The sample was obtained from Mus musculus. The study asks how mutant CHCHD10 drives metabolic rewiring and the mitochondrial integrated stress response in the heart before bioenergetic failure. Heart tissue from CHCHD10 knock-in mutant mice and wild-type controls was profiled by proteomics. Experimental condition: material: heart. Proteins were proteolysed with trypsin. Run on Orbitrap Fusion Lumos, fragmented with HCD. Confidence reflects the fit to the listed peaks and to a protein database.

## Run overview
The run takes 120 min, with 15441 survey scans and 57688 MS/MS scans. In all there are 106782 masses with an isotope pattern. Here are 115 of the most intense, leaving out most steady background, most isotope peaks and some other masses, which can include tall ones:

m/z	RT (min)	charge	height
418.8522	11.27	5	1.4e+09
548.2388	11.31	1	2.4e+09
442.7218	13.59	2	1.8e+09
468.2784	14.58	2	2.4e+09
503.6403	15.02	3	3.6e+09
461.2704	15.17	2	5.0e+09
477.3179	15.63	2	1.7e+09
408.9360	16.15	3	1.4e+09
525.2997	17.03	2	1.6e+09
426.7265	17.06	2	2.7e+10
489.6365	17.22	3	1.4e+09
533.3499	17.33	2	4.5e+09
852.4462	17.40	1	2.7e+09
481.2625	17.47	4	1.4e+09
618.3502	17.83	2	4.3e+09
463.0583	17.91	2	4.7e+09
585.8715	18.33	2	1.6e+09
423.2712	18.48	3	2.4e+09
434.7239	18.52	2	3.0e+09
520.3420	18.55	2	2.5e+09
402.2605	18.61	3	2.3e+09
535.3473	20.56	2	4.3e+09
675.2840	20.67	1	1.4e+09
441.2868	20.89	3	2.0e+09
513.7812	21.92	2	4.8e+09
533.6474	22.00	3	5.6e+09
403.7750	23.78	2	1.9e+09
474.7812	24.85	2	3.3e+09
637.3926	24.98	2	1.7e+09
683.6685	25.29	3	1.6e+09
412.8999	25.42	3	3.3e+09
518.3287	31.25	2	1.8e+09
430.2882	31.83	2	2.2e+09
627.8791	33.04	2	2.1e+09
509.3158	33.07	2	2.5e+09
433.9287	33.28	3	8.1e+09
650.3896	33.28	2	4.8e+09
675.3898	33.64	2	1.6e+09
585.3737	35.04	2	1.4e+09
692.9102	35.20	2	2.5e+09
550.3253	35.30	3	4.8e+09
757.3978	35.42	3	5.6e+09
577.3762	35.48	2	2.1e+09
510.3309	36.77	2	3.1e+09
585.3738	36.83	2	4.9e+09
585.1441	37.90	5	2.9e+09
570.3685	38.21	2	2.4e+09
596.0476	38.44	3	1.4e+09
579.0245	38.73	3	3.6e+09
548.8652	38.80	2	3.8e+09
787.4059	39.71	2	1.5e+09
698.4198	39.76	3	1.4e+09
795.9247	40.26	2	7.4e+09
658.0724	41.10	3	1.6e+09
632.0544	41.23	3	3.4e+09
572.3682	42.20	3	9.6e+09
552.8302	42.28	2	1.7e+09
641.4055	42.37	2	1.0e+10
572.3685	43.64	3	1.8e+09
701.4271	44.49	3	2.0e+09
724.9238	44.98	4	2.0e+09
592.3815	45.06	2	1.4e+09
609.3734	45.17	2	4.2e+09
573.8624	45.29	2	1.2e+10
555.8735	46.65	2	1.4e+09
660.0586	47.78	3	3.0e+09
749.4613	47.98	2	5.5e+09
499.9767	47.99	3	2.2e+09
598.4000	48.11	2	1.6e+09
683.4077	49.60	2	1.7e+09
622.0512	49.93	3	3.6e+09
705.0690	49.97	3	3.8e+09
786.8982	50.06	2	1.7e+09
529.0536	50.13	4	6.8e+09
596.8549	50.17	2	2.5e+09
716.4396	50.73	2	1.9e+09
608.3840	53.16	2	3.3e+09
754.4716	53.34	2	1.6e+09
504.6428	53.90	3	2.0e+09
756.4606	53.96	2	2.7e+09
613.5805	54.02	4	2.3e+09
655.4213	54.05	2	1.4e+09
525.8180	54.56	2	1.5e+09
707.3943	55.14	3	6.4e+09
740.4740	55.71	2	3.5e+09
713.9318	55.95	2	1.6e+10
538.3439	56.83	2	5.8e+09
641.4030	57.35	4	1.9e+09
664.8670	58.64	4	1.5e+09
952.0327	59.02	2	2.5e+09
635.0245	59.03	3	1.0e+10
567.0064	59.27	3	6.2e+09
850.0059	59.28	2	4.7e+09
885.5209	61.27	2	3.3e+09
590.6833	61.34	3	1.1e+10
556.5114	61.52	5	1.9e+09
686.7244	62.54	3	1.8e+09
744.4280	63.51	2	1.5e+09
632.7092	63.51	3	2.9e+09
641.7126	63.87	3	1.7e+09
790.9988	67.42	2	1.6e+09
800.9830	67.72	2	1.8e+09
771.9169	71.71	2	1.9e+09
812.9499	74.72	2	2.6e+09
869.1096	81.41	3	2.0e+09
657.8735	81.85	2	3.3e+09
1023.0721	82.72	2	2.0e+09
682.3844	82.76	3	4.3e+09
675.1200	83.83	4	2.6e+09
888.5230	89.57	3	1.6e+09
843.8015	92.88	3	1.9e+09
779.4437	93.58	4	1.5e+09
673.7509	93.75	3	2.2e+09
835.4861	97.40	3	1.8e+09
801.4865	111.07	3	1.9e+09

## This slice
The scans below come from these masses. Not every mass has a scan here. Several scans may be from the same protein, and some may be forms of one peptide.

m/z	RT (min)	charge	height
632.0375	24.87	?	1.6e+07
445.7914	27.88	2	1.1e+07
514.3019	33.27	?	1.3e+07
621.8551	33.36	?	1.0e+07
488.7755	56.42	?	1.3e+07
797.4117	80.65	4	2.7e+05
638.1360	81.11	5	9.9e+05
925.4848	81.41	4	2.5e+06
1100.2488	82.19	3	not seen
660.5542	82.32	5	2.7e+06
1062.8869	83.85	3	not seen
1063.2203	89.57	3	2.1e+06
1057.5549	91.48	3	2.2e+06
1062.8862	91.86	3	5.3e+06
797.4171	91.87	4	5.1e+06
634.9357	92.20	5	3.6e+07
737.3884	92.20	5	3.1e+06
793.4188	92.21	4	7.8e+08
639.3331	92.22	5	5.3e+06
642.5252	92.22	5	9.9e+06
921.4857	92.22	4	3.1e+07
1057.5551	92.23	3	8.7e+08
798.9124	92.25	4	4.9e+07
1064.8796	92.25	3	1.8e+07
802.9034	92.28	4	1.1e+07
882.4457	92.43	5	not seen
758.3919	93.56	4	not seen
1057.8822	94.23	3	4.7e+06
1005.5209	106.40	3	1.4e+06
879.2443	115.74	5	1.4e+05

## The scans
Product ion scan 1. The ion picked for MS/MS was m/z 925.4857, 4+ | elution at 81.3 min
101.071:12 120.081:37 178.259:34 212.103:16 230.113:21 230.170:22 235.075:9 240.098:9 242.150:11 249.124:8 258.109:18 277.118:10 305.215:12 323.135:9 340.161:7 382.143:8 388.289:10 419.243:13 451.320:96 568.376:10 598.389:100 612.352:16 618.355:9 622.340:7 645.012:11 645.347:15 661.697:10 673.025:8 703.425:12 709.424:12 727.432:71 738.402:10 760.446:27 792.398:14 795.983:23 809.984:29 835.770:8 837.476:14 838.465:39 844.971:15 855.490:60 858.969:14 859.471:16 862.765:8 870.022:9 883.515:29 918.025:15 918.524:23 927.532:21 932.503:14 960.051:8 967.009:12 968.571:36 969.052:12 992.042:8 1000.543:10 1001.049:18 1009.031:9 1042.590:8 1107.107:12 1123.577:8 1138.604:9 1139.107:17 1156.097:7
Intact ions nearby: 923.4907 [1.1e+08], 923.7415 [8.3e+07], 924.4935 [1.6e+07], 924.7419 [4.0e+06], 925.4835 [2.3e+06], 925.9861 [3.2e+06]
ID: [+304.2071]-K[+304.2071]RIEGGSS[+79.9663]NVFSM[+15.9949]FEQTQIQEFK[+304.2071] 60%; else [+304.2071]-K[+304.2071]RIEGGS[+79.9663]SNVFSM[+15.9949]FEQTQIQEFK[+304.2071] 40%
Positional isomers that this scan does not fully resolve.
From: Myosin regulatory light chain 2, ventricular/cardiac muscle isoform (Myl2, P51667)
Fragment ions, taking the likeliest candidate:
- 451.32: y(1)
- 598.39: y(2)
- 727.43: y(3)
- 855.49: y(4)
- 968.57: y(5)
- 568.38: b(4)++
- 858.97: b(10)++
- 932.50: b(11)++
- 709.42: y(3)-H2O
- 837.48: y(4)-H2O
- 838.47: y(4)-NH3
- 419.24: y(4)-H2O++
- 703.43: b(8)-H3PO4++
- 760.45: b(9)-H3PO4++
- 809.98: b(10)-H3PO4++
- 883.52: b(11)-H3PO4++
- 967.01: b(12)-H2O++
- 1000.54: b(13)-H3PO4++
- 1138.60: b(15)-H3PO4++
- 212.10: internal-QT-H2O
- 230.11: internal-QT
- 235.08: internal-SM[+15.9949]
- 240.10: internal-EQ-H2O
- 242.15: internal-QI
- 249.12: internal-FE-CO
- 258.11: internal-EQ
- 277.12: internal-FE
- 382.14: internal-FSM[+15.9949]
- 101.07: Q immonium
- 120.08: F immonium
- 305.22: intact tag
- 859.47: b(10)++ M+1
- 1001.05: b(13)-H3PO4++ M+1
- 1139.11: b(15)-H3PO4++ M+1

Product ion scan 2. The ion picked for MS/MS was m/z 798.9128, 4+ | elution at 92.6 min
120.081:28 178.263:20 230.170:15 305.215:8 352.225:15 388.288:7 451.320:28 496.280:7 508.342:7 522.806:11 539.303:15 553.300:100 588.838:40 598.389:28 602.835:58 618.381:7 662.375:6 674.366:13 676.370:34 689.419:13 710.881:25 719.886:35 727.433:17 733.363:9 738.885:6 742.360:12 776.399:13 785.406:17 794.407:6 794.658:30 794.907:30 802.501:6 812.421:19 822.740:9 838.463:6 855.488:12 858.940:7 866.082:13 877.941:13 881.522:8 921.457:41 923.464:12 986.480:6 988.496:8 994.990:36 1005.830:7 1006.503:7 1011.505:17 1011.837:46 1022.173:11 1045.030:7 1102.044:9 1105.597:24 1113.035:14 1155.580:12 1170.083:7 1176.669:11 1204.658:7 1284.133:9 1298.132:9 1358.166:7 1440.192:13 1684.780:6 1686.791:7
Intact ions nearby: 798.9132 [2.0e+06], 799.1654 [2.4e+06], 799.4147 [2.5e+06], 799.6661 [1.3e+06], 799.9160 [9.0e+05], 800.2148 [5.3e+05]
ID: unidentified

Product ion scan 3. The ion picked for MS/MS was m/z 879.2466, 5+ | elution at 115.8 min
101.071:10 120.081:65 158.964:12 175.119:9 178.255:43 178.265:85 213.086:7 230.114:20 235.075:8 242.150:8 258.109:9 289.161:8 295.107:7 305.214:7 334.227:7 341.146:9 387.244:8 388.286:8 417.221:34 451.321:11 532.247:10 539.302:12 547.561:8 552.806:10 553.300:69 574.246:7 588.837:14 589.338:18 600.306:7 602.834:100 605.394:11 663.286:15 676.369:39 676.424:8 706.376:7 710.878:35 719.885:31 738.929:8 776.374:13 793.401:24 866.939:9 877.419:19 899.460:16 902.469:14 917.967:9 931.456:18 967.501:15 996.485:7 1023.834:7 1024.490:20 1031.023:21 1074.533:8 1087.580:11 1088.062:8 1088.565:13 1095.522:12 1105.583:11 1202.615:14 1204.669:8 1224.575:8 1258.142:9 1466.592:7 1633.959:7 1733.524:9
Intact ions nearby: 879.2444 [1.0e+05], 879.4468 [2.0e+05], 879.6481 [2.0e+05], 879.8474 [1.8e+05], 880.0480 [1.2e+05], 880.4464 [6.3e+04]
ID: [+304.2071]-RIEGGSSNVFSM[+15.9949]FEQTQIQEFK[+304.2071]EAFTIMDQNR 99%
From: Myosin regulatory light chain 2, ventricular/cardiac muscle isoform (Myl2, P51667)
Fragment ions:
- 175.12: y(1)
- 289.16: y(2)
- 417.22: y(3)
- 532.25: y(4)
- 663.29: y(5)
- 776.37: y(6)
- 877.42: y(7)
- 1024.49: y(8)
- 1095.52: y(9)
- 1224.58: y(10)
- 902.47: y(12)++
- 1031.02: y(14)++
- 1105.58: b(8)
- 553.30: b(8)++
- 1204.67: b(9)
- 602.83: b(9)++
- 676.37: b(10)++
- 719.89: b(11)++
- 793.40: b(12)++
- 866.94: b(13)++
- 931.46: b(14)++
- 1088.57: b(8)-NH3
- 710.88: b(11)-H2O++
- 230.11: internal-QT
- 235.08: internal-SM[+15.9949]
- 242.15: internal-QI
- 258.11: internal-EQ
- 101.07: Q immonium
- 120.08: F immonium
- 305.21: intact tag

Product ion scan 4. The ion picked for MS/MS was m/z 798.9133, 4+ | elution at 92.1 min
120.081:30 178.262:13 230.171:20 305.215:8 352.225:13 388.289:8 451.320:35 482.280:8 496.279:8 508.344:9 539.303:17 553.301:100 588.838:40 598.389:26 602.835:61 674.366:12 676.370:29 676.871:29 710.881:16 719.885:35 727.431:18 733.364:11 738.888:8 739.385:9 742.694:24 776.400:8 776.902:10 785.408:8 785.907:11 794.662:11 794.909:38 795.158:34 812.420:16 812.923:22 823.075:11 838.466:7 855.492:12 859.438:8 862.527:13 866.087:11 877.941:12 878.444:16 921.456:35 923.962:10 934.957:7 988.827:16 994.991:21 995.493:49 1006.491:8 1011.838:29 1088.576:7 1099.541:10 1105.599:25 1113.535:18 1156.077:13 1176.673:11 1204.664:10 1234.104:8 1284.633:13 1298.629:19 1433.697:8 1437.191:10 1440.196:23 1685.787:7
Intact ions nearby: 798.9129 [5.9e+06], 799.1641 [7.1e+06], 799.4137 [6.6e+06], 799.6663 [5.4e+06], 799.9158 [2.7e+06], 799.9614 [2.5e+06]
Compared with scan 3, the neutral mass is about 1199.57 Da lighter. Recurring here: that scan's b(8), b(8)++, b(9), b(9)++, b(10)++ and b(11)++.
ID: [+304.2071]-RIEGGSSNVFSMFEQTQIQEFK[+304.2071], carrying a sodium ion in place of a proton (+21.982 Da) at an undetermined site 90%
From: Myosin regulatory light chain 2, ventricular/cardiac muscle isoform (Myl2, P51667)
Fragment ions:
- 451.32: y(1)
- 598.39: y(2)
- 727.43: y(3)
- 855.49: y(4)
- 738.89: y(9)++
- 812.42: y(10)++
- 877.94: y(11)++
- 921.46: y(12)++
- 994.99: y(13)++
- 352.23: b(3)++
- 496.28: b(7)++
- 1105.60: b(8)
- 553.30: b(8)++
- 1204.66: b(9)
- 602.84: b(9)++
- 676.37: b(10)++
- 719.89: b(11)++
- 785.41: b(12)++
- 838.47: y(4)-NH3
- 1088.58: b(8)-NH3
- 710.88: b(11)-H2O++
- 776.40: b(12)-H2O++
- 1176.67: a(9)
- 794.66: p-NH3++++
- 120.08: F immonium
- 305.22: intact tag
- 676.87: b(10)++ M+1
- 739.39: y(9)++ M+1
- 776.90: b(12)-H2O++ M+1
- 785.91: b(12)++ M+1
- 794.91: p-NH3++++ M+1
- 795.16: p-NH3++++ M+2
- 812.92: y(10)++ M+1
- 878.44: y(11)++ M+1
- 995.49: y(13)++ M+1

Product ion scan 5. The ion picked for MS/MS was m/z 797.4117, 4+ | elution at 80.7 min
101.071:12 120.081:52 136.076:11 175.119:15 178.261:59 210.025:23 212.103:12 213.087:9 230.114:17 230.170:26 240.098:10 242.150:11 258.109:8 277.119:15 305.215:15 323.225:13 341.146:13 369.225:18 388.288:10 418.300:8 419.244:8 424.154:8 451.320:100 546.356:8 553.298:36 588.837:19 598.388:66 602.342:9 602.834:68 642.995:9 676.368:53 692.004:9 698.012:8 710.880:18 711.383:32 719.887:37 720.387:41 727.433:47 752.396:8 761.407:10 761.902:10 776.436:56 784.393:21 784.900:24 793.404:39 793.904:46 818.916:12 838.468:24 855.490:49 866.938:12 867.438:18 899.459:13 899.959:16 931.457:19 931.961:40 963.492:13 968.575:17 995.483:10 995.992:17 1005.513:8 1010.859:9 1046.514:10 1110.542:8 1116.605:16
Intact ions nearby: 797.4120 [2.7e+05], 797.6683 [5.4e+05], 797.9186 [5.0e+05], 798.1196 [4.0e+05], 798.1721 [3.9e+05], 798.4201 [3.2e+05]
Relative to scan 3, the neutral mass is about 1205.58 Da lighter. Recurring here: scan 3's b(8)++, b(9)++, b(10)++, b(11)++, b(12)++, b(13)++ and b(14)++.
ID: [+304.2071]-RIEGGSSNVFSM[+15.9949]FEQTQIQEFK[+304.2071] 90%
From: Myosin regulatory light chain 2, ventricular/cardiac muscle isoform (Myl2, P51667)
Fragment ions:
- 451.32: y(1)
- 598.39: y(2)
- 727.43: y(3)
- 855.49: y(4)
- 968.58: y(5)
- 553.30: b(8)++
- 602.83: b(9)++
- 676.37: b(10)++
- 719.89: b(11)++
- 793.40: b(12)++
- 866.94: b(13)++
- 931.46: b(14)++
- 995.48: b(15)++
- 838.47: y(4)-NH3
- 419.24: y(4)-H2O++
- 710.88: b(11)-H2O++
- 784.39: b(12)-H2O++
- 212.10: internal-QT-H2O
- 230.11: internal-QT
- 240.10: internal-EQ-H2O
- 242.15: internal-QI
- 258.11: internal-EQ
- 277.12: internal-FE
- 424.15: internal-M[+15.9949]FE
- 101.07: Q immonium
- 120.08: F immonium
- 305.22: intact tag
- 720.39: b(11)++ M+1
- 784.90: b(12)-H2O++ M+1
- 793.90: b(12)++ M+1
- 867.44: b(13)++ M+1
- 931.96: b(14)++ M+1
- 995.99: b(15)++ M+1

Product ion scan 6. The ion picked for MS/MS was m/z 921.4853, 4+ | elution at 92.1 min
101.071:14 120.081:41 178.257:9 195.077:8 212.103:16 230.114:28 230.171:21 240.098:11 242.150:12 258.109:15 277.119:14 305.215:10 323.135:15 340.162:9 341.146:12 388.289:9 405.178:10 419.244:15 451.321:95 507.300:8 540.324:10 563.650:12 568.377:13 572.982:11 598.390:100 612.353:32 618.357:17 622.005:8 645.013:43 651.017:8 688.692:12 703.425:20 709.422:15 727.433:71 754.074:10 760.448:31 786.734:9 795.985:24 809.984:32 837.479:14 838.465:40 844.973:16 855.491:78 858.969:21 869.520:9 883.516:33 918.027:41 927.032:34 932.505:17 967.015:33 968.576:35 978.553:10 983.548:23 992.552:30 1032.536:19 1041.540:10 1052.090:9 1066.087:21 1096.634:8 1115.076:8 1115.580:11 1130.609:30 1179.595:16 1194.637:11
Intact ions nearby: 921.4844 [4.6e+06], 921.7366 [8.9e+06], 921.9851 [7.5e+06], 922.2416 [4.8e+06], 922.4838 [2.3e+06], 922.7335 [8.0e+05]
Relative to scan 4, the neutral mass is about 490.29 Da heavier. The peaks in common include that scan's y(1), y(2), y(3) and y(4).
ID: [+304.2071]-K[+304.2071]RIEGGSS[+79.9663]NVFSMFEQTQIQEFK[+304.2071] 55%; else [+304.2071]-K[+304.2071]RIEGGS[+79.9663]SNVFSMFEQTQIQEFK[+304.2071] 40%
Positional isomers that this scan does not fully resolve.
From: Myosin regulatory light chain 2, ventricular/cardiac muscle isoform (Myl2, P51667)
Fragment ions, taking the likeliest candidate:
- 451.32: y(1)
- 598.39: y(2)
- 727.43: y(3)
- 855.49: y(4)
- 968.58: y(5)
- 1096.63: y(6)
- 568.38: b(4)++
- 858.97: b(10)++
- 572.98: b(10)+++
- 932.51: b(11)++
- 622.01: b(11)+++
- 651.02: b(12)+++
- 1041.54: b(13)++
- 1115.08: b(14)++
- 1179.60: b(15)++
- 786.73: b(15)+++
- 709.42: y(3)-H2O
- 837.48: y(4)-H2O
- 838.47: y(4)-NH3
- 419.24: y(4)-H2O++
- 703.43: b(8)-H3PO4++
- 760.45: b(9)-H3PO4++
- 809.98: b(10)-H3PO4++
- 883.52: b(11)-H3PO4++
- 927.03: b(12)-H3PO4++
- 967.02: b(12)-H2O++
- 992.55: b(13)-H3PO4++
- 1032.54: b(13)-H2O++
- 1066.09: b(14)-H3PO4++
- 1130.61: b(15)-H3PO4++
- 1194.64: b(16)-H3PO4++
- 212.10: internal-QT-H2O
- 230.11: internal-QT
- 240.10: internal-EQ-H2O
- 242.15: internal-QI
- 258.11: internal-EQ
- 277.12: internal-FE
- 405.18: internal-FEQ
- 101.07: Q immonium
- 120.08: F immonium
- 305.22: intact tag
- 1115.58: b(14)++ M+1

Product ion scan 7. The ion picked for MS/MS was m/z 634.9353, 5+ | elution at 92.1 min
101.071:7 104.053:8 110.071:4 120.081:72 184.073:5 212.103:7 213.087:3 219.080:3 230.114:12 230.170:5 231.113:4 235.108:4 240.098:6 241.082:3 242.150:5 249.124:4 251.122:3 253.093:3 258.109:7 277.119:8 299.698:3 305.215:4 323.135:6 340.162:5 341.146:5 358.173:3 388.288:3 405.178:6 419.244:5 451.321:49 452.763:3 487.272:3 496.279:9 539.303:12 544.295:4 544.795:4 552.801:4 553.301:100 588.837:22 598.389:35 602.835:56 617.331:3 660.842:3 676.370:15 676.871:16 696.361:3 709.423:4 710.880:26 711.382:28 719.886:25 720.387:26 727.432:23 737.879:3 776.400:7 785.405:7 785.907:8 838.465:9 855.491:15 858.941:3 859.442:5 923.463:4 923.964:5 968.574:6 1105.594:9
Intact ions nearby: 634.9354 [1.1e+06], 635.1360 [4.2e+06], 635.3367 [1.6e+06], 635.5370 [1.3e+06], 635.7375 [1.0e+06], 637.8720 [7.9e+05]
Against scan 5, this peptide measures about 15.98 Da lighter. The peaks in common include that scan's b(9)++, b(10)++, b(11)++, y(1), y(2), y(3), y(4) and y(5). Shifted by that mass, divided by the ion's charge: scan 5's b(12)++ to 785.41, b(13)++ to 858.94, b(14)++ to 923.46.
ID: [+304.2071]-RIEGGSSNVFSMFEQTQIQEFK[+304.2071] 99%
From: Myosin regulatory light chain 2, ventricular/cardiac muscle isoform (Myl2, P51667)
Fragment ions:
- 451.32: y(1)
- 598.39: y(2)
- 299.70: y(2)++
- 727.43: y(3)
- 855.49: y(4)
- 968.57: y(5)
- 452.76: b(6)++
- 496.28: b(7)++
- 1105.59: b(8)
- 553.30: b(8)++
- 602.84: b(9)++
- 676.37: b(10)++
- 719.89: b(11)++
- 785.41: b(12)++
- 858.94: b(13)++
- 923.46: b(14)++
- 709.42: y(3)-H2O
- 838.47: y(4)-NH3
- 419.24: y(4)-H2O++
- 487.27: b(7)-H2O++
- 544.30: b(8)-H2O++
- 710.88: b(11)-H2O++
- 776.40: b(12)-H2O++
- 212.10: internal-QT-H2O
- 219.08: internal-SM
- 230.11: internal-QT
- 235.11: internal-FS
- 240.10: internal-EQ-H2O
- 242.15: internal-QI
- 249.12: internal-FE-CO
- 258.11: internal-EQ
- 277.12: internal-FE
- 340.16: internal-QTQ-H2O
- 358.17: internal-QTQ
- 405.18: internal-FEQ
- 101.07: Q immonium
- 104.05: M immonium
- 120.08: F immonium
- 305.22: intact tag
- 544.80: b(8)-H2O++ M+1
- 676.87: b(10)++ M+1
- 711.38: b(11)-H2O++ M+1
- 720.39: b(11)++ M+1
- 785.91: b(12)++ M+1
- 859.44: b(13)++ M+1
- 923.96: b(14)++ M+1

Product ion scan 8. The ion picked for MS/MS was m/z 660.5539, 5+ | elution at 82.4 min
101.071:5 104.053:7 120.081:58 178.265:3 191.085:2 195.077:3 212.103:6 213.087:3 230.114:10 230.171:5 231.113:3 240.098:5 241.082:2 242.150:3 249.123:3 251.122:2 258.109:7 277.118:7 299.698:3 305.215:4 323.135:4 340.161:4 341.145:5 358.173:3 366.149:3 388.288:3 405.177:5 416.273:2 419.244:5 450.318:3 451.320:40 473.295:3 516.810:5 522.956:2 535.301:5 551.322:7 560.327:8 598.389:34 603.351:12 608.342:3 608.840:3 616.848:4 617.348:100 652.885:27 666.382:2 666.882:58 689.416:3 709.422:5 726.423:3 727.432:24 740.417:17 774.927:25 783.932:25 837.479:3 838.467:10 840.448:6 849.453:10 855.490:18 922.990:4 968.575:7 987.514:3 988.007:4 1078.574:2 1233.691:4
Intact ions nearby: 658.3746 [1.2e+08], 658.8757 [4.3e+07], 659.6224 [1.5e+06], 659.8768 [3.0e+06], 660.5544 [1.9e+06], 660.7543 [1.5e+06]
Against scan 7, this peptide measures about 128.09 Da heavier. Shared peaks include scan 7's y(1), y(2), y(2)++, y(3), y(4) and y(5). Shifted by that mass, divided by the ion's charge: scan 7's b(6)++ to 516.81 (b(7)++ here), b(7)++ to 560.33 (b(8)++ here), b(8) to 1233.69 (b(9) here), b(8)++ to 617.35 (b(9)++ here), b(9)++ to 666.88 (b(10)++ here).
ID: [+304.2071]-KRIEGGSSNVFSMFEQTQIQEFK[+304.2071] 70%; else K[+304.2071]RIEGGSSNVFSMFEQTQIQEFK[+304.2071] 30%
Positional isomers that this scan does not fully resolve.
From: Myosin regulatory light chain 2, ventricular/cardiac muscle isoform (Myl2, P51667)
Fragment ions, taking the likeliest candidate:
- 451.32: y(1)
- 598.39: y(2)
- 299.70: y(2)++
- 727.43: y(3)
- 855.49: y(4)
- 968.58: y(5)
- 416.27: b(4)++
- 473.30: b(6)++
- 516.81: b(7)++
- 560.33: b(8)++
- 1233.69: b(9)
- 617.35: b(9)++
- 666.88: b(10)++
- 740.42: b(11)++
- 783.93: b(12)++
- 522.96: b(12)+++
- 849.45: b(13)++
- 922.99: b(14)++
- 987.51: b(15)++
- 709.42: y(3)-H2O
- 837.48: y(4)-H2O
- 838.47: y(4)-NH3
- 419.24: y(4)-H2O++
- 551.32: b(8)-H2O++
- 608.34: b(9)-H2O++
- 608.84: b(9)-NH3++
- 774.93: b(12)-H2O++
- 840.45: b(13)-H2O++
- 212.10: internal-QT-H2O
- 230.11: internal-QT
- 240.10: internal-EQ-H2O
- 242.15: internal-QI
- 249.12: internal-FE-CO
- 258.11: internal-EQ
- 277.12: internal-FE
- 340.16: internal-QTQ-H2O
- 358.17: internal-QTQ
- 366.15: internal-FSM
- 405.18: internal-FEQ
- 101.07: Q immonium
- 104.05: M immonium
- 120.08: F immonium
- 305.22: intact tag

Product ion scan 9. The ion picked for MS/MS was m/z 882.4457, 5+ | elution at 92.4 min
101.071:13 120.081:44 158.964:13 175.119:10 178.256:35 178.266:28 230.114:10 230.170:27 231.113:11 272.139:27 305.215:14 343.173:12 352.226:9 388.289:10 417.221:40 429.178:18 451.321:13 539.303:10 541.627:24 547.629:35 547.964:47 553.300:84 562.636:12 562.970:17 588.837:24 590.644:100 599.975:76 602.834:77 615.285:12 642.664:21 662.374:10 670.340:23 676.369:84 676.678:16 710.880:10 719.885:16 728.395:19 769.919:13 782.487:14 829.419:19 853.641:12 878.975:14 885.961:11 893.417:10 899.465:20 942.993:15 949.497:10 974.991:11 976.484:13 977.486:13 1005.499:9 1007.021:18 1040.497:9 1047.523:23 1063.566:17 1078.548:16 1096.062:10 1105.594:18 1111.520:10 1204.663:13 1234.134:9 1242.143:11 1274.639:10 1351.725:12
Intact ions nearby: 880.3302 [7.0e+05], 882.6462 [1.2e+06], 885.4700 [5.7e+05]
Compared with scan 3, the neutral mass is about 16.00 Da heavier. Shared peaks include that scan's b(8), b(8)++, b(9), b(9)++, b(10)++, b(11)++, y(1) and y(3). Moved by the same mass: scan 3's y(7) to 893.42, y(9) to 1111.52.
ID: [+304.2071]-RIEGGSSNVFSM[+15.9949]FEQTQIQEFK[+304.2071]EAFTIM[+15.9949]DQNR 90%
From: Myosin regulatory light chain 2, ventricular/cardiac muscle isoform (Myl2, P51667)
Fragment ions:
- 175.12: y(1)
- 417.22: y(3)
- 893.42: y(7)
- 1111.52: y(9)
- 974.99: y(13)++
- 352.23: b(3)++
- 1105.59: b(8)
- 553.30: b(8)++
- 1204.66: b(9)
- 602.83: b(9)++
- 1351.73: b(10)
- 676.37: b(10)++
- 719.89: b(11)++
- 615.29: y(5)-CH4SO
- 829.42: y(7)-CH4SO
- 976.48: y(8)-CH4SO
- 1047.52: y(9)-CH4SO
- 942.99: y(13)-CH4SO++
- 710.88: b(11)-H2O++
- 101.07: Q immonium
- 120.08: F immonium
- 305.22: intact tag
- 977.49: y(8)-CH4SO M+1

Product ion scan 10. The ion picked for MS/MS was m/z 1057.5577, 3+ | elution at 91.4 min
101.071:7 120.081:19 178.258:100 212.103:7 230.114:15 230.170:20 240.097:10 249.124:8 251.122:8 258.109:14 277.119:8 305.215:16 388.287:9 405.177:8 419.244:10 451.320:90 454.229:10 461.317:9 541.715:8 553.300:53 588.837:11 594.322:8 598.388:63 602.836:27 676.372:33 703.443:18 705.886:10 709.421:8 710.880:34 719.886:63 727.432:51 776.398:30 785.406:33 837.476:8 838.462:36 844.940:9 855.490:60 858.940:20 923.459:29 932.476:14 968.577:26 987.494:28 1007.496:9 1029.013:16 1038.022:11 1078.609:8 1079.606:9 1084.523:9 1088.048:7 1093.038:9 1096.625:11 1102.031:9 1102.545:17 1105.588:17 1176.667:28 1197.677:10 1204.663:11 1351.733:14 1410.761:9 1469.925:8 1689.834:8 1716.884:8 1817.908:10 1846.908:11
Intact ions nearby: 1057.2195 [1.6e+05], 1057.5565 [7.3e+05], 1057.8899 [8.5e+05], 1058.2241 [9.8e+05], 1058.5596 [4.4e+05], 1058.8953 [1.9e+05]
The same neutral mass as scan 7, at another charge. The peaks in common include that scan's b(12)++, b(13)++, b(14)++, y(1), y(2), y(3), y(4) and y(5).
ID: [+304.2071]-RIEGGSSNVFSMFEQTQIQEFK[+304.2071] 99%
From: Myosin regulatory light chain 2, ventricular/cardiac muscle isoform (Myl2, P51667)
Fragment ions:
- 451.32: y(1)
- 598.39: y(2)
- 727.43: y(3)
- 855.49: y(4)
- 968.58: y(5)
- 1096.63: y(6)
- 1197.68: y(7)
- 461.32: b(1)
- 703.44: b(3)
- 1105.59: b(8)
- 553.30: b(8)++
- 1204.66: b(9)
- 602.84: b(9)++
- 1351.73: b(10)
- 676.37: b(10)++
- 719.89: b(11)++
- 785.41: b(12)++
- 1716.88: b(13)
- 858.94: b(13)++
- 923.46: b(14)++
- 987.49: b(15)++
- 1038.02: b(16)++
- 709.42: y(3)-H2O
- 837.48: y(4)-H2O
- 838.46: y(4)-NH3
- 419.24: y(4)-H2O++
- 1079.61: y(6)-NH3
- 594.32: b(9)-NH3++
- 710.88: b(11)-H2O++
- 776.40: b(12)-H2O++
- 1029.01: b(16)-H2O++
- 1093.04: b(17)-H2O++
- 1176.67: a(9)
- 212.10: internal-QT-H2O
- 230.11: internal-QT
- 240.10: internal-EQ-H2O
- 249.12: internal-FE-CO
- 258.11: internal-EQ
- 277.12: internal-FE
- 405.18: internal-FEQ
- 101.07: Q immonium
- 120.08: F immonium
- 305.22: intact tag

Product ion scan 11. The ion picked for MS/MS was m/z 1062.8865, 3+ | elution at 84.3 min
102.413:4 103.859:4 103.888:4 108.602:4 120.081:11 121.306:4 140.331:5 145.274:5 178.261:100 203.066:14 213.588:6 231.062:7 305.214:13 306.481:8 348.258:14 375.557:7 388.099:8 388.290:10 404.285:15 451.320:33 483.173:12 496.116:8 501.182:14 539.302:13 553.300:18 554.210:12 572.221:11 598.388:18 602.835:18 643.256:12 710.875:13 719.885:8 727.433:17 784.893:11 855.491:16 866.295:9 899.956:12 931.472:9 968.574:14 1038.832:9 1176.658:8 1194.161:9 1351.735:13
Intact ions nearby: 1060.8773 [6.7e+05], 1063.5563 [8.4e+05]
The same neutral mass as scan 5, at another charge, but 4 min later. Shared peaks include that scan's b(8)++, b(9)++, b(11)++, y(1), y(2), y(3), y(4) and y(5).
ID: [+304.2071]-RIEGGSSNVFSM[+15.9949]FEQTQIQEFK[+304.2071] 90%
From: Myosin regulatory light chain 2, ventricular/cardiac muscle isoform (Myl2, P51667)
Fragment ions:
- 451.32: y(1)
- 598.39: y(2)
- 727.43: y(3)
- 855.49: y(4)
- 968.57: y(5)
- 553.30: b(8)++
- 602.84: b(9)++
- 1351.74: b(10)
- 719.89: b(11)++
- 710.88: b(11)-H2O++
- 784.89: b(12)-NH3++
- 120.08: F immonium
- 305.21: intact tag

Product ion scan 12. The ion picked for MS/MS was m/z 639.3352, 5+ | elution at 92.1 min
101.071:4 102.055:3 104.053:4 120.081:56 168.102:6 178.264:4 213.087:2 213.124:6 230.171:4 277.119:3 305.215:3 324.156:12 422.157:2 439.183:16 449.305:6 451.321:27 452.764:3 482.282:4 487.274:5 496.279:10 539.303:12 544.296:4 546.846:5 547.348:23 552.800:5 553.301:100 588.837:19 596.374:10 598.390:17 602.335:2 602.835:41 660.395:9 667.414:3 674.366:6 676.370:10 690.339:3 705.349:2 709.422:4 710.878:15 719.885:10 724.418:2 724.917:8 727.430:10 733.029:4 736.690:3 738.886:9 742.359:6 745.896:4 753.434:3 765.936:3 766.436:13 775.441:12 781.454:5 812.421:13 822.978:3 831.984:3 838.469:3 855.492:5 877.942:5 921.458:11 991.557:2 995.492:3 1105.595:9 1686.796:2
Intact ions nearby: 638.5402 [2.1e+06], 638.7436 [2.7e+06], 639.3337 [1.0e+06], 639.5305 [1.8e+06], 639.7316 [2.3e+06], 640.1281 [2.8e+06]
Same neutral mass as scan 4, in a different charge state and at about the same time. Shared peaks include that scan's y(1), y(2), y(3), y(4), y(9)++, y(10)++, y(11)++ and y(12)++.
ID: [+304.2071]-RIEGGSSNVFSMFEQTQIQEFK[+304.2071] plus a sodium ion in place of a proton (+21.982 Da), site not determined 90%
From: Myosin regulatory light chain 2, ventricular/cardiac muscle isoform (Myl2, P51667)
Fragment ions:
- 451.32: y(1)
- 598.39: y(2)
- 727.43: y(3)
- 855.49: y(4)
- 738.89: y(9)++
- 812.42: y(10)++
- 877.94: y(11)++
- 921.46: y(12)++
- 452.76: b(6)++
- 991.56: b(7)
- 496.28: b(7)++
- 1105.60: b(8)
- 553.30: b(8)++
- 602.84: b(9)++
- 676.37: b(10)++
- 719.89: b(11)++
- 709.42: y(3)-H2O
- 838.47: y(4)-NH3
- 487.27: b(7)-H2O++
- 544.30: b(8)-H2O++
- 710.88: b(11)-H2O++
- 277.12: internal-EF
- 101.07: Q immonium
- 102.06: E immonium
- 104.05: M immonium
- 120.08: F immonium
- 305.22: intact tag

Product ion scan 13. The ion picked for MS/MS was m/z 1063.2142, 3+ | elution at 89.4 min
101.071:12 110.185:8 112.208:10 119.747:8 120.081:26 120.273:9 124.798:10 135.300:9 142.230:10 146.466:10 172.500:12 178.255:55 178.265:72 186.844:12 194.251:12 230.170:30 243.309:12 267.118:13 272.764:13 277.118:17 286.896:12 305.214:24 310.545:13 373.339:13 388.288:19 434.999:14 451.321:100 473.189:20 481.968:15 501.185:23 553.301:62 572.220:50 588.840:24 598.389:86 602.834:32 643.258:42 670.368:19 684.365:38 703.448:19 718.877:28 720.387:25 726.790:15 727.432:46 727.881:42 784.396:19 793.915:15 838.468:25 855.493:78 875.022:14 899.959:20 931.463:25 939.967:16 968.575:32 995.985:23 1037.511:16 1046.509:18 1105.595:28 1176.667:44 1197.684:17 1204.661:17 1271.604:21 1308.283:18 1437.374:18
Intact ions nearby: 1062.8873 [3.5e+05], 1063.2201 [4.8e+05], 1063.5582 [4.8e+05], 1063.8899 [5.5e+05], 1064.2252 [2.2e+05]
ID: [+304.2071]-RIEGGSSNVFSM[+15.9949]FEQ[+0.9840]TQIQEFK[+304.2071] 40%
From: Myosin regulatory light chain 2, ventricular/cardiac muscle isoform (Myl2, P51667), if the peptide is right
Fragment ions:
- 451.32: y(1)
- 598.39: y(2)
- 727.43: y(3)
- 855.49: y(4)
- 968.58: y(5)
- 1197.68: y(7)
- 703.45: b(3)
- 1105.60: b(8)
- 553.30: b(8)++
- 1204.66: b(9)
- 602.83: b(9)++
- 931.46: b(14)++
- 995.99: b(15)++
- 1046.51: b(16)++
- 838.47: y(4)-NH3
- 784.40: b(12)-H2O++
- 1176.67: a(9)
- 277.12: internal-FE
- 101.07: Q immonium
- 120.08: F immonium
- 305.21: intact tag

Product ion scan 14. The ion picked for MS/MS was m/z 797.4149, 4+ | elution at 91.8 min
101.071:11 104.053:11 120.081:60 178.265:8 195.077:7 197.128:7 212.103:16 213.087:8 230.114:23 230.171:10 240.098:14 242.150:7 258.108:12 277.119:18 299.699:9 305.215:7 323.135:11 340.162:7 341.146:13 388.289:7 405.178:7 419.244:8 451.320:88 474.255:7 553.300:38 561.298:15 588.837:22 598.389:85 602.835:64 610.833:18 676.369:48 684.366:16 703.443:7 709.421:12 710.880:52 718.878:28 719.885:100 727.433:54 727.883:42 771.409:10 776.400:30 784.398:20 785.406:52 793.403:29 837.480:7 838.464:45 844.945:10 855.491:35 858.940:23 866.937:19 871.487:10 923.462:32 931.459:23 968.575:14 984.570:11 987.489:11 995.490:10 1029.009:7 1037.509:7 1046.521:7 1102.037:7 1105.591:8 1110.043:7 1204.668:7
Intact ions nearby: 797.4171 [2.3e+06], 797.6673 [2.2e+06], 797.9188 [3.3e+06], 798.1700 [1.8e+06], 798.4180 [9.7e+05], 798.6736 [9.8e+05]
Same neutral mass as scan 11, in a different charge state, but 8 min later. Recurring here: that scan's b(8)++, b(9)++, b(11)++, y(1), y(2), y(3), y(4) and y(5).
ID: [+304.2071]-RIEGGSSNVFSM[+15.9949]FEQTQIQEFK[+304.2071] 99%
From: Myosin regulatory light chain 2, ventricular/cardiac muscle isoform (Myl2, P51667)
Fragment ions:
- 451.32: y(1)
- 598.39: y(2)
- 299.70: y(2)++
- 727.43: y(3)
- 855.49: y(4)
- 968.58: y(5)
- 703.44: b(3)
- 1105.59: b(8)
- 553.30: b(8)++
- 1204.67: b(9)
- 602.84: b(9)++
- 676.37: b(10)++
- 719.89: b(11)++
- 793.40: b(12)++
- 866.94: b(13)++
- 931.46: b(14)++
- 995.49: b(15)++
- 1110.04: b(17)++
- 709.42: y(3)-H2O
- 837.48: y(4)-H2O
- 838.46: y(4)-NH3
- 419.24: y(4)-H2O++
- 710.88: b(11)-H2O++
- 784.40: b(12)-H2O++
- 212.10: internal-QT-H2O
- 230.11: internal-QT
- 240.10: internal-EQ-H2O
- 242.15: internal-QI
- 258.11: internal-EQ
- 277.12: internal-FE
- 405.18: internal-FEQ
- 101.07: Q immonium
- 104.05: M immonium
- 120.08: F immonium
- 305.22: intact tag

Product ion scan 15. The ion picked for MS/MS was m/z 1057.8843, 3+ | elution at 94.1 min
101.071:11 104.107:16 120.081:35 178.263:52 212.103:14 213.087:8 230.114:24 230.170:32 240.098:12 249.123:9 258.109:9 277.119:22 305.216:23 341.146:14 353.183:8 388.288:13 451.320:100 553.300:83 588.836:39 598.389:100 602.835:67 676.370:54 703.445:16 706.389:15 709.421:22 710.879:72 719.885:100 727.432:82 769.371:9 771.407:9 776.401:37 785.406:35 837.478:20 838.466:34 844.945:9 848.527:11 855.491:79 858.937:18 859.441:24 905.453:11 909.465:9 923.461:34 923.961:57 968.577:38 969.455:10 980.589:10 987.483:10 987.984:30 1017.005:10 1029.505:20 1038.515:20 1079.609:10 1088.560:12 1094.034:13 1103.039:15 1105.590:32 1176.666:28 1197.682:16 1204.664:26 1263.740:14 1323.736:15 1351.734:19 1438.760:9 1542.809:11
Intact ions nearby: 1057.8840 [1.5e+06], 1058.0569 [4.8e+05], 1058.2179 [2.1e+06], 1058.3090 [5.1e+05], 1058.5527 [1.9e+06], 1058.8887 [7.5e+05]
Against scan 10, the neutral mass is about 0.98 Da heavier. The peaks in common include that scan's b(13)++, b(14)++, y(1), y(2), y(3), y(4), y(5) and y(7). Shifted by that mass, divided by the ion's charge: that scan's b(15)++ to 987.98, b(16)++ to 1038.52.
ID: [+304.2071]-RIEGGSSNVFSMFEQ[+0.9840]TQIQEFK[+304.2071] 90%; else [+304.2071]-RIEGGSSNVFSMFEQTQIQEFK[+304.2071] isolated at M+1 5%
Either deamidation, or the instrument picked a heavier isotope.
From: Myosin regulatory light chain 2, ventricular/cardiac muscle isoform (Myl2, P51667)
Fragment ions, taking the likeliest candidate:
- 451.32: y(1)
- 598.39: y(2)
- 727.43: y(3)
- 855.49: y(4)
- 968.58: y(5)
- 1197.68: y(7)
- 703.45: b(3)
- 1105.59: b(8)
- 553.30: b(8)++
- 1204.66: b(9)
- 602.84: b(9)++
- 1351.73: b(10)
- 676.37: b(10)++
- 1438.76: b(11)
- 719.89: b(11)++
- 785.41: b(12)++
- 858.94: b(13)++
- 923.46: b(14)++
- 987.98: b(15)++
- 1038.52: b(16)++
- 709.42: y(3)-H2O
- 837.48: y(4)-H2O
- 838.47: y(4)-NH3
- 1079.61: y(6)-NH3
- 1088.56: b(8)-NH3
- 710.88: b(11)-H2O++
- 776.40: b(12)-H2O++
- 1029.51: b(16)-H2O++
- 1176.67: a(9)
- 1323.74: a(10)
- 212.10: internal-TQ-H2O
- 230.11: internal-TQ
- 240.10: internal-QE-H2O
- 249.12: internal-FE-CO
- 258.11: internal-QE
- 277.12: internal-FE
- 101.07: Q immonium
- 120.08: F immonium
- 305.22: intact tag
- 859.44: b(13)++ M+1
- 923.96: b(14)++ M+1

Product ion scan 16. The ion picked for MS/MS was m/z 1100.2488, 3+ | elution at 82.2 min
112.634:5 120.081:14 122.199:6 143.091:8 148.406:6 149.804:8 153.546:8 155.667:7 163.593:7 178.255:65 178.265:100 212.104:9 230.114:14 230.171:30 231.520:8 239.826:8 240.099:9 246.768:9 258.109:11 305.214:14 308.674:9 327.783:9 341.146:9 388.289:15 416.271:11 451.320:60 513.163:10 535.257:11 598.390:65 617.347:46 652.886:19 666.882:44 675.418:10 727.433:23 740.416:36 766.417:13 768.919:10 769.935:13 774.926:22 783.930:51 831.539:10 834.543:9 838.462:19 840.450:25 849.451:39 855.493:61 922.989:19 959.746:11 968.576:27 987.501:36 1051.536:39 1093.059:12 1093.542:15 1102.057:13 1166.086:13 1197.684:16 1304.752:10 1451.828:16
Against scan 10, the neutral mass is about 128.07 Da heavier. Shared peaks include that scan's y(1), y(2), y(3), y(4), y(5) and y(7). Moved by the same mass, divided by the ion's charge: that scan's b(8)++ to 617.35 (b(9)++ here), b(9)++ to 666.88 (b(10)++ here), b(10)++ to 740.42 (b(11)++ here), b(11)++ to 783.93 (b(12)++ here), b(12)++ to 849.45 (b(13)++ here).
ID: K[+304.2071]RIEGGSSNVFSMFEQTQIQEFK[+304.2071] 65%; else [+304.2071]-KRIEGGSSNVFSMFEQTQIQEFK[+304.2071] 30%
Positional isomers that this scan does not fully resolve.
From: Myosin regulatory light chain 2, ventricular/cardiac muscle isoform (Myl2, P51667)
Fragment ions, taking the likeliest candidate:
- 451.32: y(1)
- 598.39: y(2)
- 727.43: y(3)
- 855.49: y(4)
- 968.58: y(5)
- 1197.68: y(7)
- 831.54: b(4)
- 416.27: b(4)++
- 617.35: b(9)++
- 666.88: b(10)++
- 740.42: b(11)++
- 783.93: b(12)++
- 849.45: b(13)++
- 922.99: b(14)++
- 987.50: b(15)++
- 1051.54: b(16)++
- 1102.06: b(17)++
- 1166.09: b(18)++
- 838.46: y(4)-NH3
- 774.93: b(12)-H2O++
- 840.45: b(13)-H2O++
- 1093.06: b(17)-H2O++
- 1093.54: b(17)-NH3++
- 212.10: internal-QT-H2O
- 230.11: internal-QT
- 240.10: internal-EQ-H2O
- 258.11: internal-EQ
- 120.08: F immonium
- 305.21: intact tag

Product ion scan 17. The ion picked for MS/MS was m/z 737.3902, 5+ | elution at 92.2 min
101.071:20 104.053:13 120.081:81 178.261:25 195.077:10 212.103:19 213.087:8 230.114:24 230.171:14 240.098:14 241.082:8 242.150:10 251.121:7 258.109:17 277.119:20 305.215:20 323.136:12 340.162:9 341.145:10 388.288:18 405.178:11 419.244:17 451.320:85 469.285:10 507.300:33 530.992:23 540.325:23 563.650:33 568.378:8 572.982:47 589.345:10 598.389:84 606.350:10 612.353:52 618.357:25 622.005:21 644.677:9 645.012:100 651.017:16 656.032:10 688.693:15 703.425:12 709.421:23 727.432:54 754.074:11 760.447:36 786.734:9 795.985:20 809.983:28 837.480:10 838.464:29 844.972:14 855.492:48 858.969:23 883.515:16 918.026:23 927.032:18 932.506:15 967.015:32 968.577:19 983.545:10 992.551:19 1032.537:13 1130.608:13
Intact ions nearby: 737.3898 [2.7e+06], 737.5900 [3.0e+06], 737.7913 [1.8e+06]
Compared with scan 10, the neutral mass is about 512.26 Da heavier. Shared peaks include that scan's y(1), y(2), y(3), y(4) and y(5). Shifted by that mass, divided by the ion's charge: that scan's b(9)++ to 858.97 (b(10)++ here), b(10)++ to 932.51 (b(11)++ here).
ID: [+304.2071]-K[+304.2071]RIEGGSS[+79.9663]NVFSMFEQTQIQEFK[+304.2071] 60%; else [+304.2071]-K[+304.2071]RIEGGS[+79.9663]SNVFSMFEQTQIQEFK[+304.2071] 35%
Positional isomers that this scan does not fully resolve.
From: Myosin regulatory light chain 2, ventricular/cardiac muscle isoform (Myl2, P51667)
Fragment ions, taking the likeliest candidate:
- 451.32: y(1)
- 598.39: y(2)
- 727.43: y(3)
- 855.49: y(4)
- 968.58: y(5)
- 568.38: b(4)++
- 858.97: b(10)++
- 572.98: b(10)+++
- 932.51: b(11)++
- 622.01: b(11)+++
- 651.02: b(12)+++
- 786.73: b(15)+++
- 709.42: y(3)-H2O
- 837.48: y(4)-H2O
- 838.46: y(4)-NH3
- 419.24: y(4)-H2O++
- 703.43: b(8)-H3PO4++
- 760.45: b(9)-H3PO4++
- 809.98: b(10)-H3PO4++
- 883.52: b(11)-H3PO4++
- 927.03: b(12)-H3PO4++
- 967.02: b(12)-H2O++
- 992.55: b(13)-H3PO4++
- 1032.54: b(13)-H2O++
- 1130.61: b(15)-H3PO4++
- 212.10: internal-QT-H2O
- 230.11: internal-QT
- 240.10: internal-EQ-H2O
- 242.15: internal-QI
- 258.11: internal-EQ
- 277.12: internal-FE
- 405.18: internal-FEQ
- 101.07: Q immonium
- 104.05: M immonium
- 120.08: F immonium
- 305.22: intact tag

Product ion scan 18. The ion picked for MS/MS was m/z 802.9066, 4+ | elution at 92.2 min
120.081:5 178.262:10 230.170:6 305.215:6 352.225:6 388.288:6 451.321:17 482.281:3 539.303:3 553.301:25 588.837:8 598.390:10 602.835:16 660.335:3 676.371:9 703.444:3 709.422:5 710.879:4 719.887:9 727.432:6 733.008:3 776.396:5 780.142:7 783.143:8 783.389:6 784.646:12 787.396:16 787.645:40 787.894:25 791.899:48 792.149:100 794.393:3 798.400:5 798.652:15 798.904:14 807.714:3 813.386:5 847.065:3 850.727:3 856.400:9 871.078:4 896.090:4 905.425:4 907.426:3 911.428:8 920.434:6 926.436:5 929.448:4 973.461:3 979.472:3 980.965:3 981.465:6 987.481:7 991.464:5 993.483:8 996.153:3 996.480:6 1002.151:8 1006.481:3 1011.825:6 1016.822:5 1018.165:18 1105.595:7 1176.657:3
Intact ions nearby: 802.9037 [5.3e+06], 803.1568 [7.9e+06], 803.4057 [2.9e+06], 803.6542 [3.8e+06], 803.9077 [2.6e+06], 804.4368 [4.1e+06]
ID: not identified

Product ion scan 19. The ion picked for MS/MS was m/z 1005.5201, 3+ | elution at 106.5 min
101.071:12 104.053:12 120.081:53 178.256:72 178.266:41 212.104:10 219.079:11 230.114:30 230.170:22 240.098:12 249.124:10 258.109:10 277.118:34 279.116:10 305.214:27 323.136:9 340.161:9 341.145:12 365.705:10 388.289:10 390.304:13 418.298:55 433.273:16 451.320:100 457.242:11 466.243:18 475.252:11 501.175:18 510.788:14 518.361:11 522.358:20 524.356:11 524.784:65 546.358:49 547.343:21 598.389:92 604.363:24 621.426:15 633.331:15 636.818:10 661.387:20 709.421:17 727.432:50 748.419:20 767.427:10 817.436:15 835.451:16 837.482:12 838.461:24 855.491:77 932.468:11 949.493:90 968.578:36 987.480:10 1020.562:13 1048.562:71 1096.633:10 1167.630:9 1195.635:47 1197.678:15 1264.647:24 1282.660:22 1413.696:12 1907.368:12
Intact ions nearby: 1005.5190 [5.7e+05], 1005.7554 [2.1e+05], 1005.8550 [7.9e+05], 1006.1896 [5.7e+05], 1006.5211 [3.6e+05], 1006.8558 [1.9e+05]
Compared with scan 7, this peptide measures about 156.10 Da lighter. The peaks in common include scan 7's y(1), y(2), y(3), y(4) and y(5). Moved by the same mass: that scan's b(8) to 949.49 (b(7) here).
ID: [+304.2071]-IEGGSSNVFSMFEQTQIQEFK[+304.2071] 99%
From: Myosin regulatory light chain 2, ventricular/cardiac muscle isoform (Myl2, P51667)
Fragment ions:
- 451.32: y(1)
- 598.39: y(2)
- 727.43: y(3)
- 855.49: y(4)
- 968.58: y(5)
- 1096.63: y(6)
- 1197.68: y(7)
- 418.30: b(1)
- 547.34: b(2)
- 604.36: b(3)
- 661.39: b(4)
- 748.42: b(5)
- 835.45: b(6)
- 949.49: b(7)
- 1048.56: b(8)
- 1195.64: b(9)
- 1282.66: b(10)
- 1413.70: b(11)
- 709.42: y(3)-H2O
- 837.48: y(4)-H2O
- 838.46: y(4)-NH3
- 817.44: b(6)-H2O
- 932.47: b(7)-NH3
- 1264.65: b(10)-H2O
- 390.30: a(1)
- 1020.56: a(8)
- 1167.63: a(9)
- 212.10: internal-QT-H2O
- 219.08: internal-SM
- 230.11: internal-QT
- 240.10: internal-EQ-H2O
- 249.12: internal-FE-CO
- 258.11: internal-EQ
- 277.12: internal-FE
- 279.12: internal-MF
- 101.07: Q immonium
- 104.05: M immonium
- 120.08: F immonium
- 305.21: intact tag

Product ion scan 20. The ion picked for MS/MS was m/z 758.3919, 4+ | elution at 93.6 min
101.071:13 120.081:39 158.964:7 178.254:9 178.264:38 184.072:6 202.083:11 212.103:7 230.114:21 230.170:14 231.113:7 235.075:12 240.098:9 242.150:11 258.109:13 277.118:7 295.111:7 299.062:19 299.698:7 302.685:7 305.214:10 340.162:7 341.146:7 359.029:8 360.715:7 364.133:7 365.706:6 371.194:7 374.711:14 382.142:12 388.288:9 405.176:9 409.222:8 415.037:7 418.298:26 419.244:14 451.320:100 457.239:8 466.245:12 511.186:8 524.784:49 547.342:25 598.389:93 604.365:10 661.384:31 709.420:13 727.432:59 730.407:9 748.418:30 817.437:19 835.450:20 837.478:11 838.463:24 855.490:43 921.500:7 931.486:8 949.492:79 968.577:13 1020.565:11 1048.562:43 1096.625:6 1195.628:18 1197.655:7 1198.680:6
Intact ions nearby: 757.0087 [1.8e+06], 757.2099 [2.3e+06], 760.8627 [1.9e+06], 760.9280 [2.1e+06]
Relative to scan 19, the neutral mass is about 16.00 Da heavier. Recurring here: scan 19's b(8), b(9), y(1), y(2), y(3), y(4), y(5) and y(6).
ID: [+304.2071]-IEGGSSNVFSM[+15.9949]FEQTQIQEFK[+304.2071] 99%
From: Myosin regulatory light chain 2, ventricular/cardiac muscle isoform (Myl2, P51667)
Fragment ions:
- 451.32: y(1)
- 598.39: y(2)
- 299.70: y(2)++
- 727.43: y(3)
- 855.49: y(4)
- 968.58: y(5)
- 1096.63: y(6)
- 418.30: b(1)
- 547.34: b(2)
- 604.37: b(3)
- 661.38: b(4)
- 748.42: b(5)
- 835.45: b(6)
- 949.49: b(7)
- 1048.56: b(8)
- 1195.63: b(9)
- 709.42: y(3)-H2O
- 837.48: y(4)-H2O
- 838.46: y(4)-NH3
- 419.24: y(4)-H2O++
- 730.41: b(5)-H2O
- 817.44: b(6)-H2O
- 931.49: b(7)-H2O
- 921.50: a(7)
- 1020.57: a(8)
- 184.07: internal-SN-H2O
- 202.08: internal-SN
- 212.10: internal-QT-H2O
- 230.11: internal-QT
- 235.08: internal-SM[+15.9949]
- 240.10: internal-EQ-H2O
- 242.15: internal-QI
- 258.11: internal-EQ
- 277.12: internal-FE
- 295.11: internal-M[+15.9949]F
- 364.13: internal-FSM[+15.9949]-H2O
- 371.19: internal-IQE
- 382.14: internal-FSM[+15.9949]
- 405.18: internal-FEQ
- 511.19: internal-SM[+15.9949]FE
- 101.07: Q immonium
- 120.08: F immonium
- 305.21: intact tag

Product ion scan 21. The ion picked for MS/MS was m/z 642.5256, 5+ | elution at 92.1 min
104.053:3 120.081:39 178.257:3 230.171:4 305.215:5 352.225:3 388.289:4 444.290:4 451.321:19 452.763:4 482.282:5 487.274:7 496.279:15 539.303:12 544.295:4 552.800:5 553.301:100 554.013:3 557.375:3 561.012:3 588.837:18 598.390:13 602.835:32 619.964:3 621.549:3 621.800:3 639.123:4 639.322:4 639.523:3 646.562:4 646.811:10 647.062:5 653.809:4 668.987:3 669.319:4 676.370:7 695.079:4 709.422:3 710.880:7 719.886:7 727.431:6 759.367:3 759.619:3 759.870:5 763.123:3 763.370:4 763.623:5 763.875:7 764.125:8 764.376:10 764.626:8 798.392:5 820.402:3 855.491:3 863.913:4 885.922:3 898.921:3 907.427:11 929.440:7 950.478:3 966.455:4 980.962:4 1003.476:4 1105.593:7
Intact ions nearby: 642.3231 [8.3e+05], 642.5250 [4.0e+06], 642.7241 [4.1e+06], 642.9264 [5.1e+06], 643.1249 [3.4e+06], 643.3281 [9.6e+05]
Against scan 10, the neutral mass is about 37.94 Da heavier. The peaks in common include scan 10's b(8)++, b(9)++, b(10)++, b(11)++, y(1), y(2), y(3) and y(4).
ID: [+304.2071]-RIEGGSSNVFSMFEQTQIQEFK[+304.2071] with a calcium ion in place of two protons (+37.947 Da); the site is not settled 90%
From: Myosin regulatory light chain 2, ventricular/cardiac muscle isoform (Myl2, P51667)
Fragment ions:
- 451.32: y(1)
- 598.39: y(2)
- 727.43: y(3)
- 855.49: y(4)
- 820.40: y(10)++
- 885.92: y(11)++
- 929.44: y(12)++
- 352.23: b(3)++
- 452.76: b(6)++
- 496.28: b(7)++
- 1105.59: b(8)
- 553.30: b(8)++
- 602.84: b(9)++
- 676.37: b(10)++
- 719.89: b(11)++
- 709.42: y(3)-H2O
- 557.38: b(2)-NH3
- 487.27: b(7)-H2O++
- 544.30: b(8)-H2O++
- 710.88: b(11)-H2O++
- 639.12: p-NH3^5
- 104.05: M immonium
- 120.08: F immonium
- 305.22: intact tag
- 639.32: p-NH3^5 M+1
- 639.52: p-NH3^5 M+2

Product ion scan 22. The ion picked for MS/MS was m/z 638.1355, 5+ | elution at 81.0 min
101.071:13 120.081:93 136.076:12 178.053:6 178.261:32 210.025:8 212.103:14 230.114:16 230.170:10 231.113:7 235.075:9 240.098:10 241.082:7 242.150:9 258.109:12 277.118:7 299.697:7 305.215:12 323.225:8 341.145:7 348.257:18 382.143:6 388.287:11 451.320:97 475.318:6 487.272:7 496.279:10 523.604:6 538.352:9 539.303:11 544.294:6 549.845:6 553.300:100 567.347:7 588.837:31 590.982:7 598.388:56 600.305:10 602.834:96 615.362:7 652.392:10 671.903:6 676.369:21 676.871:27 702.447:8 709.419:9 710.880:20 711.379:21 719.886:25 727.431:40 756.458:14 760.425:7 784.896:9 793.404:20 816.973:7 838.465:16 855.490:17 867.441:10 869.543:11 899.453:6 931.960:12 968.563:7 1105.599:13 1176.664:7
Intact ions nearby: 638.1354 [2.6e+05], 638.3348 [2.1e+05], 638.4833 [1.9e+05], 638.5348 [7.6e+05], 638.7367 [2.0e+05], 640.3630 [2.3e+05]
The same neutral mass as scan 11, at another charge, but 3 min earlier. Shared peaks include scan 11's b(8)++, b(9)++, b(11)++, y(1), y(2), y(3) and y(4).
ID: [+304.2071]-RIEGGSSNVFSM[+15.9949]FEQTQIQEFK[+304.2071] 99%
From: Myosin regulatory light chain 2, ventricular/cardiac muscle isoform (Myl2, P51667)
Fragment ions:
- 451.32: y(1)
- 598.39: y(2)
- 299.70: y(2)++
- 727.43: y(3)
- 855.49: y(4)
- 496.28: b(7)++
- 1105.60: b(8)
- 553.30: b(8)++
- 602.83: b(9)++
- 676.37: b(10)++
- 719.89: b(11)++
- 793.40: b(12)++
- 709.42: y(3)-H2O
- 838.47: y(4)-NH3
- 487.27: b(7)-H2O++
- 544.29: b(8)-H2O++
- 710.88: b(11)-H2O++
- 784.90: b(12)-NH3++
- 212.10: internal-QT-H2O
- 230.11: internal-QT
- 235.08: internal-SM[+15.9949]
- 240.10: internal-EQ-H2O
- 242.15: internal-QI
- 258.11: internal-EQ
- 277.12: internal-FE
- 382.14: internal-FSM[+15.9949]
- 101.07: Q immonium
- 120.08: F immonium
- 305.22: intact tag
- 676.87: b(10)++ M+1
- 711.38: b(11)-H2O++ M+1

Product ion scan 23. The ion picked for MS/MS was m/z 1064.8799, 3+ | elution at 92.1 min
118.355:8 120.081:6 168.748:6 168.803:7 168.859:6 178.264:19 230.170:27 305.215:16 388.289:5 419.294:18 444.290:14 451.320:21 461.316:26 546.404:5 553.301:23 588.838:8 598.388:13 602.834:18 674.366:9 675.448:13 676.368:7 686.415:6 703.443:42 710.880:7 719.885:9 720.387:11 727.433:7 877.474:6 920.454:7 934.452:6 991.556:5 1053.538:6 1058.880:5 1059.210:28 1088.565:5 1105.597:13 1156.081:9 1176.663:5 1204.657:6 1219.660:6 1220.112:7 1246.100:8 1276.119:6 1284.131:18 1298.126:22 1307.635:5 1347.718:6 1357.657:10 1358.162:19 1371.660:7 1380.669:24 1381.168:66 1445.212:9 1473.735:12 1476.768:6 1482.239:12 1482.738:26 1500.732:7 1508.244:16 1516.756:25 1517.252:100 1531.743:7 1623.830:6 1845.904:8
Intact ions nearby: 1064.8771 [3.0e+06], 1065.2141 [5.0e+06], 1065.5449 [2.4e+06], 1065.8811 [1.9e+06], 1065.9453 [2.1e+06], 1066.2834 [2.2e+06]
Same neutral mass as scan 4, at another charge and at about the same time. A modification may sit on another residue here, which would move the fragments between the two sites. Recurring here: that scan's b(8), b(8)++, b(9), b(9)++, b(10)++, b(11)++, y(1) and y(2).
ID: [+304.2071]-RIEGGSSNVFSMFEQTQIQEFK[+304.2071] with a sodium ion in place of a proton (+21.982 Da); the site is not settled 90%
From: Myosin regulatory light chain 2, ventricular/cardiac muscle isoform (Myl2, P51667)
Fragment ions:
- 451.32: y(1)
- 598.39: y(2)
- 877.47: y(4)
- 1219.66: y(7)
- 1347.72: y(8)
- 674.37: y(8)++
- 1476.77: y(9)
- 1623.83: y(10)
- 461.32: b(1)
- 703.44: b(3)
- 991.56: b(7)
- 1105.60: b(8)
- 553.30: b(8)++
- 1204.66: b(9)
- 602.83: b(9)++
- 676.37: b(10)++
- 719.89: b(11)++
- 1845.90: b(14)
- 1298.13: b(20)++
- 1371.66: b(21)++
- 1357.66: y(21)-H2O++
- 1358.16: y(21)-NH3++
- 686.42: b(3)-NH3
- 1088.57: b(8)-NH3
- 710.88: b(11)-H2O++
- 546.40: a(2)
- 675.45: a(3)
- 1176.66: a(9)
- 1058.88: p-H2O+++
- 1059.21: p-NH3+++
- 120.08: F immonium
- 305.22: intact tag
- 720.39: b(11)++ M+1

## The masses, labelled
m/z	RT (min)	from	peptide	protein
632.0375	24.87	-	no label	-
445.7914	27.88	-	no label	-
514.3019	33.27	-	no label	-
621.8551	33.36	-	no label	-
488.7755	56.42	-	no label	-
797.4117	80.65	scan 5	[+304.2071]-RIEGGSSNVFSM[+15.9949]FEQTQIQEFK[+304.2071]	Myl2
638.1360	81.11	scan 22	[+304.2071]-RIEGGSSNVFSM[+15.9949]FEQTQIQEFK[+304.2071]	Myl2
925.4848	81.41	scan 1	[+304.2071]-K[+304.2071]RIEGGSS[+79.9663]NVFSM[+15.9949]FEQTQIQEFK[+304.2071] (site uncertain)	Myl2
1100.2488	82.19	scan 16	K[+304.2071]RIEGGSSNVFSMFEQTQIQEFK[+304.2071] (site uncertain)	Myl2
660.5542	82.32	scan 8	[+304.2071]-KRIEGGSSNVFSMFEQTQIQEFK[+304.2071] (site uncertain)	Myl2
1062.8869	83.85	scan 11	[+304.2071]-RIEGGSSNVFSM[+15.9949]FEQTQIQEFK[+304.2071]	Myl2
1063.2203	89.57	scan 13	[+304.2071]-RIEGGSSNVFSM[+15.9949]FEQ[+0.9840]TQIQEFK[+304.2071] (only a guess)	Myl2, if the peptide is right
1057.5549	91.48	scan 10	[+304.2071]-RIEGGSSNVFSMFEQTQIQEFK[+304.2071]	Myl2
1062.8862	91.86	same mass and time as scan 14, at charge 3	[+304.2071]-RIEGGSSNVFSM[+15.9949]FEQTQIQEFK[+304.2071]	Myl2
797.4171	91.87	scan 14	[+304.2071]-RIEGGSSNVFSM[+15.9949]FEQTQIQEFK[+304.2071]	Myl2
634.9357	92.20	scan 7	[+304.2071]-RIEGGSSNVFSMFEQTQIQEFK[+304.2071]	Myl2
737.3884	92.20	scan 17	[+304.2071]-K[+304.2071]RIEGGSS[+79.9663]NVFSMFEQTQIQEFK[+304.2071] (site uncertain)	Myl2
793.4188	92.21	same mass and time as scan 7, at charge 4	[+304.2071]-RIEGGSSNVFSMFEQTQIQEFK[+304.2071]	Myl2
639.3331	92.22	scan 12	[+304.2071]-RIEGGSSNVFSMFEQTQIQEFK[+304.2071] with a sodium ion in place of a proton (+21.982 Da); the site is not settled	Myl2
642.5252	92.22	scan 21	[+304.2071]-RIEGGSSNVFSMFEQTQIQEFK[+304.2071] plus a calcium ion in place of two protons (+37.947 Da), site not determined	Myl2
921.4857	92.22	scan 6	[+304.2071]-K[+304.2071]RIEGGSS[+79.9663]NVFSMFEQTQIQEFK[+304.2071] (site uncertain)	Myl2
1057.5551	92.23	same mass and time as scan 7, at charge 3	[+304.2071]-RIEGGSSNVFSMFEQTQIQEFK[+304.2071]	Myl2
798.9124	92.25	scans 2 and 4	[+304.2071]-RIEGGSSNVFSMFEQTQIQEFK[+304.2071] with a sodium ion in place of a proton (+21.982 Da) (unlocalised)	Myl2
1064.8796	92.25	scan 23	[+304.2071]-RIEGGSSNVFSMFEQTQIQEFK[+304.2071] and a sodium ion in place of a proton (+21.982 Da), position not fixed by the fragments	Myl2
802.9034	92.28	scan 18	no label	-
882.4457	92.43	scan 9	[+304.2071]-RIEGGSSNVFSM[+15.9949]FEQTQIQEFK[+304.2071]EAFTIM[+15.9949]DQNR	Myl2
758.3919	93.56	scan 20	[+304.2071]-IEGGSSNVFSM[+15.9949]FEQTQIQEFK[+304.2071]	Myl2
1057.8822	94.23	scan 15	[+304.2071]-RIEGGSSNVFSMFEQ[+0.9840]TQIQEFK[+304.2071]	Myl2
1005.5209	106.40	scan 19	[+304.2071]-IEGGSSNVFSMFEQTQIQEFK[+304.2071]	Myl2
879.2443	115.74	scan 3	[+304.2071]-RIEGGSSNVFSM[+15.9949]FEQTQIQEFK[+304.2071]EAFTIMDQNR	Myl2

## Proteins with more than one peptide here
- Scans 1, 3, 4, 5, 6, 7, 8, 9, 10, 11, 12, 14, 15, 16, 17, 19, 20, 21, 22 and 23: 4 peptides of Myosin regulatory light chain 2, ventricular/cardiac muscle isoform (Myl2, P51667). These scans cover residues 8-40 of its 166 residues. Scan 13 may belong here too.